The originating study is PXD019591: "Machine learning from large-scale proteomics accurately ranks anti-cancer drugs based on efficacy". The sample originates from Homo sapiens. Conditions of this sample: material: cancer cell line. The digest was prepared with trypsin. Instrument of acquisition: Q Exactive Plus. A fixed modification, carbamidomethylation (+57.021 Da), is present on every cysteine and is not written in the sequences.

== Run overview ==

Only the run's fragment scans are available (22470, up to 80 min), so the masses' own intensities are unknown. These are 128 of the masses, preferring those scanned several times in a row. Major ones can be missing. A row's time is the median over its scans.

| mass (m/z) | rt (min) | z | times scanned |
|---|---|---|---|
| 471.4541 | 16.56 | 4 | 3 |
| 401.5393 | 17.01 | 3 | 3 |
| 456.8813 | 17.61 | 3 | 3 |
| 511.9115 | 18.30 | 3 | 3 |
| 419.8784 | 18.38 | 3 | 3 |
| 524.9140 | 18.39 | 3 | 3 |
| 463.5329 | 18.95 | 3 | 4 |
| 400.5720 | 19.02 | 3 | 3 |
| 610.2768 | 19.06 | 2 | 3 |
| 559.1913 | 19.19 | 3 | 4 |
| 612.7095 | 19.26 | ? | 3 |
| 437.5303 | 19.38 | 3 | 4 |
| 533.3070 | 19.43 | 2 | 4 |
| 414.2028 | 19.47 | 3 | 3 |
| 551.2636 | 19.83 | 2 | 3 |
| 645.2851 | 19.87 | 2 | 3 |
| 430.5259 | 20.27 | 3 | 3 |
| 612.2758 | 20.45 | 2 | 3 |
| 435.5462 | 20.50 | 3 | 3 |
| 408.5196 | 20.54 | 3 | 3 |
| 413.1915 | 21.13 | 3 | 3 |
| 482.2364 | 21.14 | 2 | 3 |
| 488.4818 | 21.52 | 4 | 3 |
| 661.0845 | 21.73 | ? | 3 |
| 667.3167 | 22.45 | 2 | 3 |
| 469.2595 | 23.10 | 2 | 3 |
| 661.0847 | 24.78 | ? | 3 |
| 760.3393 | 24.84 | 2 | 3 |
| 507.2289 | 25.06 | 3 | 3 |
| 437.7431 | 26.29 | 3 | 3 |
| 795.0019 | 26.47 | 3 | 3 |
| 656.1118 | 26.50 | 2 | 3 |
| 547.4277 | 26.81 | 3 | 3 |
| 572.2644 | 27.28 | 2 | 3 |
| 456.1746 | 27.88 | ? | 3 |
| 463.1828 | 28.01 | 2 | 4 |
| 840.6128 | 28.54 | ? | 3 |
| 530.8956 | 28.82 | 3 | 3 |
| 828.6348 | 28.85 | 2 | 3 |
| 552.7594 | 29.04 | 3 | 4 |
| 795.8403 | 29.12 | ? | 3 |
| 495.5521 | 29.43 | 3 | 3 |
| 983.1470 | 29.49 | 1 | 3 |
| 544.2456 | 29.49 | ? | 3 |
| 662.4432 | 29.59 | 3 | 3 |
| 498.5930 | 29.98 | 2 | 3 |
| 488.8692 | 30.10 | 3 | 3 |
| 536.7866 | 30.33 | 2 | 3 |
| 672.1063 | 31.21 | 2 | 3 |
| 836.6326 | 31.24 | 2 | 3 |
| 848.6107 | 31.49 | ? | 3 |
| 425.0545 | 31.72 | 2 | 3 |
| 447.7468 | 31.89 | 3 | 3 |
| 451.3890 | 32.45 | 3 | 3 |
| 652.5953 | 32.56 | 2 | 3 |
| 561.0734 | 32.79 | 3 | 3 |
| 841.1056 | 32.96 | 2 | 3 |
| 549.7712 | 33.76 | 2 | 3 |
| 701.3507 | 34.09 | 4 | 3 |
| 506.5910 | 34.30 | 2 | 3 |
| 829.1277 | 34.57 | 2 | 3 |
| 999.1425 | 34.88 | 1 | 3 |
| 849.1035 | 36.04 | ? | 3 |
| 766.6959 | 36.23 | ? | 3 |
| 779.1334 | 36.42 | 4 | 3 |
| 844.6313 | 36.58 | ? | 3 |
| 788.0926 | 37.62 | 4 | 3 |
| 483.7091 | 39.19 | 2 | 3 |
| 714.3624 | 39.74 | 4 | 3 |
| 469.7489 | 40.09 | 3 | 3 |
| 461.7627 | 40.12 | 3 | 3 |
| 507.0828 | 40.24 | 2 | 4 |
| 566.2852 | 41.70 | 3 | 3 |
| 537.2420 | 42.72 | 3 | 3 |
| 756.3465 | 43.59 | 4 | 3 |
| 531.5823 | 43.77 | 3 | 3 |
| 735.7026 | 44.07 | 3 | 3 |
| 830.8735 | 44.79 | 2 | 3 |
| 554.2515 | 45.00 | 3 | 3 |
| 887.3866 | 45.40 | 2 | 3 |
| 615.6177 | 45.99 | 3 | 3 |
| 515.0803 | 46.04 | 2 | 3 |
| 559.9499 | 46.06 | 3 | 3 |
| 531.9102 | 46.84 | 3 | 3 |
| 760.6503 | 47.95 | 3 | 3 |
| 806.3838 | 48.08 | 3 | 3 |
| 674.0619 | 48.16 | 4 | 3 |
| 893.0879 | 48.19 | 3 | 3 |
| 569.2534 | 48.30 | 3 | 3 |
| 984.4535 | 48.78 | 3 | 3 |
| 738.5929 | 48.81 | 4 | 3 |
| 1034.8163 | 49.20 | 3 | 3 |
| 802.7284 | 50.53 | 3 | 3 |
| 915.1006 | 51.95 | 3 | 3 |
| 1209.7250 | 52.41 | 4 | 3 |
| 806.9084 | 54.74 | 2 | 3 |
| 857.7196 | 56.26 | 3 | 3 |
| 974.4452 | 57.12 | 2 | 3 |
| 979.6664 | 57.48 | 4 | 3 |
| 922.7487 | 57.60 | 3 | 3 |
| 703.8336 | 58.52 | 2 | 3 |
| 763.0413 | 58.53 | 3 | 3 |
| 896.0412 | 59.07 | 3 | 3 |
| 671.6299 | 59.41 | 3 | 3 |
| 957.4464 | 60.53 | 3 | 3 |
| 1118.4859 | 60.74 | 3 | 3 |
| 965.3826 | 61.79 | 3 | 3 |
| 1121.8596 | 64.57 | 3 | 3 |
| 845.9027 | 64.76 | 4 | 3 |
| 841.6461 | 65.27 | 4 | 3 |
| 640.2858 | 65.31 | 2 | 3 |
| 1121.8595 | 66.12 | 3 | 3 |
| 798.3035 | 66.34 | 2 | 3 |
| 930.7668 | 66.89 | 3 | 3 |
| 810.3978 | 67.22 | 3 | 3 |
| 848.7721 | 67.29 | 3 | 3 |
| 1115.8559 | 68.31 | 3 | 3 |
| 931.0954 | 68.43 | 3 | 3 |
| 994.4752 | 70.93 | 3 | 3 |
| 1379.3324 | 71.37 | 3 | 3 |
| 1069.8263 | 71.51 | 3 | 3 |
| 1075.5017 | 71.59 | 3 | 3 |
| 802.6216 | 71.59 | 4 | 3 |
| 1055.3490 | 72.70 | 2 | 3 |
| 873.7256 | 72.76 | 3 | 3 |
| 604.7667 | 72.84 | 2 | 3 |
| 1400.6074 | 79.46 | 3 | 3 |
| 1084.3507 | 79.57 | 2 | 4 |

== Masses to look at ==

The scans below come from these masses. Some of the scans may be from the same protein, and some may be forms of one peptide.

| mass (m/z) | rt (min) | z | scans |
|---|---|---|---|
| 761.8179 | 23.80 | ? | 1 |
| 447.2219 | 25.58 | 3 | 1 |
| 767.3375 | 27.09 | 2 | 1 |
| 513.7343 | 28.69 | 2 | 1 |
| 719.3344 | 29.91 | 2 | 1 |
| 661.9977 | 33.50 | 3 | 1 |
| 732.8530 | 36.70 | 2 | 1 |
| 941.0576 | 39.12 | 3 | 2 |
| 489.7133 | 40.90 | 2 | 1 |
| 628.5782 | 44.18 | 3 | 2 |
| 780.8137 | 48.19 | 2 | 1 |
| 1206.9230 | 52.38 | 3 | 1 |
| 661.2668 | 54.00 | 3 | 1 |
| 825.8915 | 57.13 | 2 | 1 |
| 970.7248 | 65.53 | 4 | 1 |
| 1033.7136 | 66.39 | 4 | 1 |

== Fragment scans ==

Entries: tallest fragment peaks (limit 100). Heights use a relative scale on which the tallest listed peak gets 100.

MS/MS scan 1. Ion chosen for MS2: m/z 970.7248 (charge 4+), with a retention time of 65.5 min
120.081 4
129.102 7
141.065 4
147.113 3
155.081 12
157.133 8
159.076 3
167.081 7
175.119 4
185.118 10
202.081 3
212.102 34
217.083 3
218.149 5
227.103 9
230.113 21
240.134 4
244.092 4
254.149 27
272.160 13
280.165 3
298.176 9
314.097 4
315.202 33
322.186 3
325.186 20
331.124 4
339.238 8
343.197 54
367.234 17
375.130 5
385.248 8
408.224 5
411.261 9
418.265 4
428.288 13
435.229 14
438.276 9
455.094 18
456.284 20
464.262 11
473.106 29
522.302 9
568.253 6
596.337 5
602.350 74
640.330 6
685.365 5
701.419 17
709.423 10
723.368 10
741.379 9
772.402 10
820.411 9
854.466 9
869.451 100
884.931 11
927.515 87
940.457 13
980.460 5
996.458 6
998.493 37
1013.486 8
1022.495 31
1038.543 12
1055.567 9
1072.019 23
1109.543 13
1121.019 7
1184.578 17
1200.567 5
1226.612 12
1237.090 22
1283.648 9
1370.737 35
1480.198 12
Leading candidate: ASAILPGVLGSETLSNEVFQES[Phospho]EEEKQPEVPSSLAK, probability 0.90
From: Protein Niban 1 (NIBAN1, Q9BZQ8)
Peaks accounted for: y(9) 927.52; y(6) 602.35; b(4) 343.20; b(3)-18 212.10; a(4) 315.20; y(18)-98^2 1022.50; int PGV 254.15; y(22)-98^2 1237.09; b(3) 230.11; b(4)-18 325.19; b(5) 456.28; int LPGV 367.23; y(7) 701.42; int SAI 272.16; a(5) 428.29; int PG 155.08; y(10)-17 1038.54; y(9)^2 464.26; y(16)-98^2 884.93; b(8) 709.42; int PE 227.10; y(10) 1055.57; y(15)-98^2 820.41; y(1)-18 129.10; y(19)^2 1121.02; y(2) 218.15; int NE 244.09; y(4) 418.27; int SNE 331.12; b(2)-18 141.07; Imm-F 120.08; y(1) 147.11; int SN 202.08; b(2) 159.08; int SE 217.08

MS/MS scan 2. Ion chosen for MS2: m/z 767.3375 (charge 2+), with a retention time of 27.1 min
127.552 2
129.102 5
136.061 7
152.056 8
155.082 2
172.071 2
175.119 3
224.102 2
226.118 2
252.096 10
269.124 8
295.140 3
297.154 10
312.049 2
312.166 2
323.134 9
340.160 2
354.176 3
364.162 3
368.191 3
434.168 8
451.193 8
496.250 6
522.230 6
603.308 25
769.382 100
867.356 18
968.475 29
Leading candidate: NGPAQAQPS[Phospho]PTTER, probability 0.98
From: Bridging integrator 2 (BIN2, Q9UBW5)
Peaks accounted for: y(7)-98 769.38; y(9)-98 968.48; y(5) 603.31; y(7) 867.36; b(3)-17 252.10; int PAQ 297.15; b(4)-17 323.13; b(5)-17 451.19; b(3) 269.12; b(6)-17 522.23; int PAQAQ 496.25; int PAQA 368.19; y(1) 175.12; int GPAQ 354.18; int GP 155.08; a(4) 312.17; b(4) 340.16; b(2) 172.07; int QP 226.12

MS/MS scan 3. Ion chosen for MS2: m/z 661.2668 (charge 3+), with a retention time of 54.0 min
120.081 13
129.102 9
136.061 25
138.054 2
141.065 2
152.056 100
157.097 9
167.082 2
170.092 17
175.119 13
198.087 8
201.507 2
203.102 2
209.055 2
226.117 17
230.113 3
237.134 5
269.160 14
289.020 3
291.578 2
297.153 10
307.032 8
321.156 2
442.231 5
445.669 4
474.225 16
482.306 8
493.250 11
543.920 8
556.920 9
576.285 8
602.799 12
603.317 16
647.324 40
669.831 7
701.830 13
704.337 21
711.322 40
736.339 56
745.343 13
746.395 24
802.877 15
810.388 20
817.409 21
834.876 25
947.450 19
Leading candidate: VGS[Phospho]ASS[Phospho]EGSIHVAM[Oxidation]GNFR, probability 0.90 or VGS[Phospho]AS[Phospho]SEGSIHVAM[Oxidation]GNFR, probability 0.05
From: RAS protein activator like-3 (RASAL3, Q86YV0)
Peaks accounted for, taking the likeliest candidate: y(6)-64 647.32; y(6) 711.32; y(7)-64 746.40; y(7) 810.39; y(8) 947.45; b(3)-98 226.12; y(8)^2 474.23; y(14)-98^2 745.34; y(1) 175.12; y(13)-98^2 701.83; Imm-F 120.08; y(11)^2 602.80; y(4) 493.25; b(4)-98 297.15; a(2) 129.10; b(2) 157.10; y(5)-64 576.29; y(8)-64^2 442.23

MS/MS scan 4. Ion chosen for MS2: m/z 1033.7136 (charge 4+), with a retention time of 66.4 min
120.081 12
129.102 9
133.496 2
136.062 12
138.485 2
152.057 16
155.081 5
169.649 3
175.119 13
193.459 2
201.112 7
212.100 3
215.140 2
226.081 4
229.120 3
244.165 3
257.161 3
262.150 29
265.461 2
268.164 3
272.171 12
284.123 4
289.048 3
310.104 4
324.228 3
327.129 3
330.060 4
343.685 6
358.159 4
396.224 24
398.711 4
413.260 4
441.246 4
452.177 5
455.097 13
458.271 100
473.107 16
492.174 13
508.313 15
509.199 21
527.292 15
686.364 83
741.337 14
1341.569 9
Leading candidate: [Gln->pyro-Glu]-QNEPGLQTEDVQKPPLQMDNSVFLDDDS[Phospho]NQPMPVSR, probability 0.30 or [Gln->pyro-Glu]-QNEPGLQTEDVQKPPLQMDNS[Phospho]VFLDDDSNQPMPVSR, probability 0.25
From: UPF0688 protein C1orf174 (C1orf174, Q8IYL3), if the peptide is right
Peaks accounted for, taking the likeliest candidate: y(4) 458.27; y(6) 686.36; y(2) 262.15; int PGLQ 396.22; b(5) 509.20; y(1) 175.12; b(5)-17 492.17; Imm-F 120.08; y(23)^2 1341.57; y(6)^2 343.69; int PG 155.08; b(4) 452.18; int EPG 284.12; b(2) 226.08; y(7)-18^2 398.71; y(4)-17 441.25; int PGL 268.16; int LD 229.12; int QK 257.16; a(3) 327.13

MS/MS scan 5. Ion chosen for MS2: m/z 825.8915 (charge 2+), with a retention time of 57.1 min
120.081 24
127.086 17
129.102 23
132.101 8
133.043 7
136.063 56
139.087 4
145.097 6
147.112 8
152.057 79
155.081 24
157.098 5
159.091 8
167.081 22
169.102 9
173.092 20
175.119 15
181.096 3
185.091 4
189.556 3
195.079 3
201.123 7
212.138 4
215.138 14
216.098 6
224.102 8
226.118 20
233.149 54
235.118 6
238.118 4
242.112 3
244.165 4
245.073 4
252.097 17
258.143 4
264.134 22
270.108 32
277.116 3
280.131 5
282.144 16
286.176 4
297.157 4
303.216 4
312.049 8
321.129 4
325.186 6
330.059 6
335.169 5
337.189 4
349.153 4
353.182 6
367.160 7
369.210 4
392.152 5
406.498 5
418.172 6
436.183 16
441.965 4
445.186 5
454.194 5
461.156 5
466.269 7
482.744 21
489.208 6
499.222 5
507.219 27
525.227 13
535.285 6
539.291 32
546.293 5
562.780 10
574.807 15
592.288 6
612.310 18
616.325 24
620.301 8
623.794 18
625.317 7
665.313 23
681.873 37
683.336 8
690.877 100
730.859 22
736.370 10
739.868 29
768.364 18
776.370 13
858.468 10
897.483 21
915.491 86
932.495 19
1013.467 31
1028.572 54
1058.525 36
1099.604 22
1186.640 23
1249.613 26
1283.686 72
Leading candidate: DGPPSALGSRES[Phospho]LATL, probability 0.85 or DGPPSALGS[Phospho]RESLATL, probability 0.10
From: RAS protein activator like-3 (RASAL3, Q86YV0)
Peaks accounted for, taking the likeliest candidate: y(14)-98^2 690.88; y(9)-98 915.49; y(13)-98 1283.69; y(10)-98 1028.57; y(2) 233.15; b(3) 270.11; y(9) 1013.47; y(14)^2 739.87; b(6)-18 507.22; b(13)-98 1249.61; int GP 155.08; y(12)-98 1186.64; int PS-18 167.08; y(11)-98 1099.60; int PPS-18 264.13; y(14)-18^2 730.86; int AT 173.09; y(15)^2 768.36; b(3)-18 252.10; int GP-28 127.09; b(5)-18 436.18; int PPS 282.14; y(2)-18 215.14; b(6) 525.23; y(8)-98 858.47; y(1) 132.10; b(7)-18 620.30; b(4) 367.16; b(13)-98^2 625.32; int PPSA 353.18; int AT-28 145.10; b(5) 454.19; int PS-28 157.10; y(3)-18 286.18; int PS 185.09; int PSAL 369.21; int LGS 258.14; b(4)-18 349.15; a(3) 242.11

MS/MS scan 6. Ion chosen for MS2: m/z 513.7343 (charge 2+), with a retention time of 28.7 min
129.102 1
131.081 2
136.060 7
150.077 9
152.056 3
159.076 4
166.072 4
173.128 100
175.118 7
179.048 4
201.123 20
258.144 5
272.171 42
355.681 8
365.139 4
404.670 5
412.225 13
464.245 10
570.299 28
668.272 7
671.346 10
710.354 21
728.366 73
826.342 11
Leading candidate: SLGTGTAS[Phospho]PR, probability 0.98
From: Bridging integrator 2 (BIN2, Q9UBW5)
Peaks accounted for: a(2) 173.13; y(8)-98 728.37; y(2) 272.17; b(2) 201.12; y(4)-98 412.23; y(8) 826.34; y(7)-98 671.35; y(6) 668.27; y(1) 175.12; b(3) 258.14; y(8)-18^2 404.67; int GT 159.08; int GT-28 131.08

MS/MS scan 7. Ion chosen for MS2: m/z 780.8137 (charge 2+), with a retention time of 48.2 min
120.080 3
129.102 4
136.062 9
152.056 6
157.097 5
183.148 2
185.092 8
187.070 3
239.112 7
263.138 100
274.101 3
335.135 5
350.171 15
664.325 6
Leading candidate: THS[Phospho]TSSSLGSGESPF, probability 0.10 or THSTSSS[Phospho]LGSGESPF, probability 0.10 or THSTSS[Phospho]SLGSGESPF, probability 0.10 or THSTSSSLGS[Phospho]GESPF, probability 0.10
From: Protein NDRG3 (NDRG3, Q9UGV2), if the peptide is right
Peaks accounted for, taking the likeliest candidate: y(2) 263.14; y(3) 350.17; int SP 185.09; b(2) 239.11; int SP-28 157.10; Imm-F 120.08; int GE 187.07; int SGE 274.10

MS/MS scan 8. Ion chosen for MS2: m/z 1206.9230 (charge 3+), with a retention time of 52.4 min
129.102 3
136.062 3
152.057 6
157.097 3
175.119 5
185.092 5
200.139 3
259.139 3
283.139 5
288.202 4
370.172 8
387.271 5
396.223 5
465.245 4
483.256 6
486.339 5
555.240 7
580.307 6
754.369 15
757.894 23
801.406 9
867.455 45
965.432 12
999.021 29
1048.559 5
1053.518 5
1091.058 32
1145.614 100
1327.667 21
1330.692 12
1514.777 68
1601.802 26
Leading candidate: AKS[Phospho]QEEVLPSSTTPSPGGALSPSGQPSSSATEVVLR, probability 0.90
From: Bridging integrator 2 (BIN2, Q9UBW5)
Peaks accounted for: y(11) 1145.61; y(15) 1514.78; b(8)-98 867.46; y(23)^2 1091.06; y(21)^2 999.02; y(16) 1601.80; y(15)^2 757.89; y(28)^2 1327.67; b(7)-98 754.37; y(13) 1330.69; b(8) 965.43; y(16)^2 801.41; int PSGQ 370.17; int PGGALS 483.26; int PGGAL 396.22; int GQP 283.14; y(3) 387.27; y(1) 175.12; y(4) 486.34; y(10) 1048.56; int PS 185.09; y(2) 288.20; int PS-28 157.10; b(2) 200.14

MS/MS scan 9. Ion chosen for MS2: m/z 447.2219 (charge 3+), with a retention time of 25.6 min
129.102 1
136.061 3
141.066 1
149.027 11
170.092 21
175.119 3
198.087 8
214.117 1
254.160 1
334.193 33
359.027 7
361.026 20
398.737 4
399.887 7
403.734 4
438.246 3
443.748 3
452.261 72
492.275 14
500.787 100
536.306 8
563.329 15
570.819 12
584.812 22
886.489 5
Leading candidate: TS[Phospho]APPSRPPPPR, probability 0.95 or T[Phospho]SAPPSRPPPPR, probability 0.05
From: Bridging integrator 2 (BIN2, Q9UBW5)
Peaks accounted for, taking the likeliest candidate: y(9)^2 500.79; y(8)^2 452.26; y(9)^3 334.19; y(5) 563.33; y(9)-17^2 492.28; y(11)-98^2 570.82; y(10)^2 536.31; y(8)-17 886.49; y(7)^2 403.73; y(8)-17^2 443.75; int PPSR 438.25; y(1) 175.12; y(2)-18 254.16

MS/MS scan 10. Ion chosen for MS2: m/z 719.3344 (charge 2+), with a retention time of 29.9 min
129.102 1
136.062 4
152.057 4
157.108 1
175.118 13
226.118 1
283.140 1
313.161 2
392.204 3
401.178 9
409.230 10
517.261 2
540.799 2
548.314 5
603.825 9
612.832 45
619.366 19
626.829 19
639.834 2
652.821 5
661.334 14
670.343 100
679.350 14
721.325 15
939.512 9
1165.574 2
Leading candidate: DERPGPS[Phospho]PLPHR, probability 0.99
From: U1 small nuclear ribonucleoprotein 70 kDa (SNRNP70, P08621)
Peaks accounted for: p-98^2 670.34; y(11)-98^2 612.83; y(5) 619.37; b(7)-98 721.33; y(1) 175.12; y(3) 409.23; b(3) 401.18; y(9)-98 939.51; y(10)-98^2 548.31; y(11)-18^2 652.82; y(3)-17 392.20; b(11)-98 1165.57; y(1)-18 157.11

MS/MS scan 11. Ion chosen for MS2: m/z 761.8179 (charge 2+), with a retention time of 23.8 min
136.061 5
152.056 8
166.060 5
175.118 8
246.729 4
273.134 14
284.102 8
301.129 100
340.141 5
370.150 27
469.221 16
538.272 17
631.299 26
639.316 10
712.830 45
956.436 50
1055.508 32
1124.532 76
Leading candidate: YHS[Phospho]VSTETPHER, probability 0.99
From: TBC1 domain family member 1 (TBC1D1, Q86TI0)
Peaks accounted for: b(2) 301.13; y(10)-98 1124.53; y(8) 956.44; p-98^2 712.83; y(9) 1055.51; b(3)-98 370.15; y(11)-98^2 631.30; y(4) 538.27; b(4)-98 469.22; a(2) 273.13; y(5) 639.32; y(1) 175.12

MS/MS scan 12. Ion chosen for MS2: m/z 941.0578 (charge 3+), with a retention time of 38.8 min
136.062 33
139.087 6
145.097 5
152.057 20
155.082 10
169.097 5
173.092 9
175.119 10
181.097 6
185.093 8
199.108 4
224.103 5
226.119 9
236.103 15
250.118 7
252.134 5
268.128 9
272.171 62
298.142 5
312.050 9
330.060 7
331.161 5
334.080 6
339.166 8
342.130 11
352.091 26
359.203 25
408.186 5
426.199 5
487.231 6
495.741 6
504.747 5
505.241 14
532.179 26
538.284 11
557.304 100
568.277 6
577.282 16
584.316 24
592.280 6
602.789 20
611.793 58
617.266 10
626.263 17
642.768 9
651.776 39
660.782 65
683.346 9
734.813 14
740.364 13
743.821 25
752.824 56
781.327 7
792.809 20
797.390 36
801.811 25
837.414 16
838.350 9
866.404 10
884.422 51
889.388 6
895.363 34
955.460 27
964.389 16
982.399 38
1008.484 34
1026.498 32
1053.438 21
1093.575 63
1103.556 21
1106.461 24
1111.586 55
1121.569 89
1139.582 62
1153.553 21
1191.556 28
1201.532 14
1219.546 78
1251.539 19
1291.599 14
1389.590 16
Leading candidate: ATASPRPS[Phospho]SGNIPSS[Phospho]PTASGGGS[Phospho]PTSPR, probability 0.90
From: Bridging integrator 2 (BIN2, Q9UBW5)
Peaks accounted for: y(5) 557.30; b(12)-98 1121.57; b(12) 1219.55; y(14)-98^2 660.78; y(2) 272.17; y(16)-98^2 752.82; y(10)-98 884.42; y(10) 982.40; y(9)-98 797.39; y(9) 895.36; b(11)-98 1008.48; a(12) 1191.56; y(11)-98 955.46; int PS[Phospho]S 352.09; y(3) 359.20; y(16)^2 801.81; b(11) 1106.46; b(6) 584.32; y(13)-98 1153.55; y(11) 1053.44; y(16)-18^2 792.81; y(13) 1251.54; y(10)-18 964.39; b(9)-98 837.41; y(13)-98^2 577.28; b(12)-18 1201.53; y(8)-98 740.36; y(1) 175.12; b(2)-18 155.08; y(13)-18^2 617.27; b(2) 173.09; y(7)-98 683.35; b(3)-18 226.12; y(8) 838.35; int SP 185.09; y(7) 781.33; int PS[Phospho]S-18 334.08; int PT-18 181.10; a(2) 145.10; b(4) 331.16; b(11)-98^2 504.75; int PT 199.11

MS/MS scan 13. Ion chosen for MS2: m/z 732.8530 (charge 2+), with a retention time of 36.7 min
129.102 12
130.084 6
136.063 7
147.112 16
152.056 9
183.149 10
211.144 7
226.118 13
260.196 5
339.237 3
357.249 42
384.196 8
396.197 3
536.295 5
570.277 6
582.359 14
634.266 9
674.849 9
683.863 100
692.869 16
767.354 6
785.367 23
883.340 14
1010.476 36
Leading candidate: TRGS[Phospho]WSQPQPLK, probability 0.70 or T[Phospho]RGSWSQPQPLK, probability 0.20 or TRGSWS[Phospho]QPQPLK, probability 0.10
From: RAS protein activator like-3 (RASAL3, Q86YV0)
Peaks accounted for, taking the likeliest candidate: p-98^2 683.86; y(3) 357.25; b(9)-98 1010.48; b(7)-98 785.37; y(1) 147.11; y(5) 582.36; b(7) 883.34; int QP 226.12; y(1)-18 129.10; int PL-28 183.15; b(4)-98 384.20; int PL 211.14; b(5)-98 570.28; y(2) 260.20; y(3)-18 339.24

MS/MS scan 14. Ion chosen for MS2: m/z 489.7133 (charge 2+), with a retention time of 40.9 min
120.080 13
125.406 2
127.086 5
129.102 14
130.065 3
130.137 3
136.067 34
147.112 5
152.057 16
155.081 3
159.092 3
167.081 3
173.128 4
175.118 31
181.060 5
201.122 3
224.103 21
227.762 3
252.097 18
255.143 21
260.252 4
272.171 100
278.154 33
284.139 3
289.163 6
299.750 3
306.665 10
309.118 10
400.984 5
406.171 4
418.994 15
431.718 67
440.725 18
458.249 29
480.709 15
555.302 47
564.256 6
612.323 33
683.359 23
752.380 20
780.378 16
Leading candidate: QS[Phospho]AGPWPR, probability 0.99
From: RAS protein activator like-3 (RASAL3, Q86YV0)
Peaks accounted for: y(2) 272.17; y(4) 555.30; y(5) 612.32; y(4)^2 278.15; y(1) 175.12; y(3) 458.25; y(6) 683.36; y(2)-17 255.14; y(7)-98 752.38; p-98^2 440.73; p-18^2 480.71; y(5)^2 306.67; int GP-28 127.09; int PW 284.14; int GP 155.08; Imm-W 159.09

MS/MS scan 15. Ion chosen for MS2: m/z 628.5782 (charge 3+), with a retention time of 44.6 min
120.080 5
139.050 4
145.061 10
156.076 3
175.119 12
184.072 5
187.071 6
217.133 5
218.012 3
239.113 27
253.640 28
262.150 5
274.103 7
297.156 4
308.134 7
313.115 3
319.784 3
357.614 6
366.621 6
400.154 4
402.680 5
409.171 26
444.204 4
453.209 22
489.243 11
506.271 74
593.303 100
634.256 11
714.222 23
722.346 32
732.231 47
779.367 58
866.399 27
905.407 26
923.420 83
Leading candidate: THS[Phospho]TSS[Phospho]SLGSGESPFSR, probability 0.25 or THS[Phospho]TS[Phospho]SSLGSGESPFSR, probability 0.20 or THS[Phospho]TSSS[Phospho]LGSGESPFSR, probability 0.15 or THS[Phospho]T[Phospho]SSSLGSGESPFSR, probability 0.10
From: Protein NDRG3 (NDRG3, Q9UGV2), if the peptide is right
Peaks accounted for, taking the likeliest candidate: y(5) 593.30; y(9) 923.42; y(4) 506.27; y(7) 779.37; y(6) 722.35; y(4)^2 253.64; b(2) 239.11; y(8) 866.40; y(9)-18 905.41; y(9)-18^2 453.21; y(1) 175.12; y(4)-17 489.24; int GS 145.06; int SGE 274.10; b(3)-98 308.13; int GE 187.07; y(2) 262.15; Imm-F 120.08; y(5)^2 297.16

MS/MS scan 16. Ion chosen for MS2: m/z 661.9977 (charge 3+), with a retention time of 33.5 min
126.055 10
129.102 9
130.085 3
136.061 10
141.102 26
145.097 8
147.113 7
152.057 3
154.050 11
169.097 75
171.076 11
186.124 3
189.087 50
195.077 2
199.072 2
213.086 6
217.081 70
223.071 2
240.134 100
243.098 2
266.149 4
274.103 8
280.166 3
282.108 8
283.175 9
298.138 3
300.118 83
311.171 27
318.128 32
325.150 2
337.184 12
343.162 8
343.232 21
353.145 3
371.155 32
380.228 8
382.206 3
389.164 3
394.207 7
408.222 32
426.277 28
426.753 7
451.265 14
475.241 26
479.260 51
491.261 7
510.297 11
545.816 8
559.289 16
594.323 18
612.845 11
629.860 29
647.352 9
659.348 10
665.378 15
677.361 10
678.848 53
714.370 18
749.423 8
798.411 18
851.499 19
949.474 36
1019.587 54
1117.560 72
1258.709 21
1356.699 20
Leading candidate: SETAPAAPAAPAPAEKT[Phospho]PVK, probability 0.99
From: Histone H1.4 (H1-4, P10412)
Peaks accounted for: int APA 240.13; b(3)-18 300.12; int AP 169.10; y(10) 1117.56; b(2) 217.08; y(10)-98 1019.59; y(13)^2 678.85; int PAAPAA 479.26; a(2) 189.09; y(8) 949.47; b(3) 318.13; b(4)-18 371.16; int PAAPA 408.22; y(13)-98^2 629.86; int APAA 311.17; int AP-28 141.10; y(8)^2 475.24; y(3) 343.23; y(13)-98 1258.71; y(13) 1356.70; y(8)-98 851.50; y(14)^2 714.37; y(16)^2 798.41; int PAPAEK 594.32; y(10)^2 559.29; y(14)-98^2 665.38; int PAAP 337.18; y(10)-98^2 510.30; y(1)-18 129.10; y(16)-98^2 749.42; y(11)-98^2 545.82; y(1) 147.11; int PAP 266.15; int PAE 298.14; b(4) 389.16; y(1)-17 130.09; b(2)-18 199.07

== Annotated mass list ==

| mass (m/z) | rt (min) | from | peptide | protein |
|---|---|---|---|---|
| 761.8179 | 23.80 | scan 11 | YHS[Phospho]VSTETPHER | TBC1D1 |
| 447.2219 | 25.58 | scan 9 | TS[Phospho]APPSRPPPPR (site uncertain) | BIN2 |
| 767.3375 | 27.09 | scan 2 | NGPAQAQPS[Phospho]PTTER | BIN2 |
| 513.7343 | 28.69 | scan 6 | SLGTGTAS[Phospho]PR | BIN2 |
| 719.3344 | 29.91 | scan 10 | DERPGPS[Phospho]PLPHR | SNRNP70 |
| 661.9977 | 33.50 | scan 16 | SETAPAAPAAPAPAEKT[Phospho]PVK | H1-4 |
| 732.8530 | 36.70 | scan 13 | TRGS[Phospho]WSQPQPLK (site uncertain) | RASAL3 |
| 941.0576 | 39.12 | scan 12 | ATASPRPS[Phospho]SGNIPSS[Phospho]PTASGGGS[Phospho]PTSPR | BIN2 |
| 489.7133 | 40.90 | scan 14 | QS[Phospho]AGPWPR | RASAL3 |
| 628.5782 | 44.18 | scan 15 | THS[Phospho]TSS[Phospho]SLGSGESPFSR (only a guess) | NDRG3, if the peptide is right |
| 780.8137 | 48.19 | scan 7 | THS[Phospho]TSSSLGSGESPF (only a guess) | NDRG3, if the peptide is right |
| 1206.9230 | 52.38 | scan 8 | AKS[Phospho]QEEVLPSSTTPSPGGALSPSGQPSSSATEVVLR | BIN2 |
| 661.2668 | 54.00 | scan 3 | VGS[Phospho]ASS[Phospho]EGSIHVAM[Oxidation]GNFR (site uncertain) | RASAL3 |
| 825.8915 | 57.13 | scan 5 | DGPPSALGSRES[Phospho]LATL (site uncertain) | RASAL3 |
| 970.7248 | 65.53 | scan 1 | ASAILPGVLGSETLSNEVFQES[Phospho]EEEKQPEVPSSLAK | NIBAN1 |
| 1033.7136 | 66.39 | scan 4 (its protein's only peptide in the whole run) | [Gln->pyro-Glu]-QNEPGLQTEDVQKPPLQMDNSVFLDDDS[Phospho]NQPMPVSR (only a guess) | C1orf174, if the peptide is right (rests on one peptide) |

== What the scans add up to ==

- Scans 2, 6, 8, 9 and 12: 5 peptides of Bridging integrator 2 (BIN2, Q9UBW5). These scans cover residues 341-390, 410-449 and 451-460 of its 565 residues.
- Scans 3, 5, 13 and 14: 4 peptides of RAS protein activator like-3 (RASAL3, Q86YV0). These scans cover residues 162-179, 220-235, 830-837 and 991-1002 of its 1011 residues.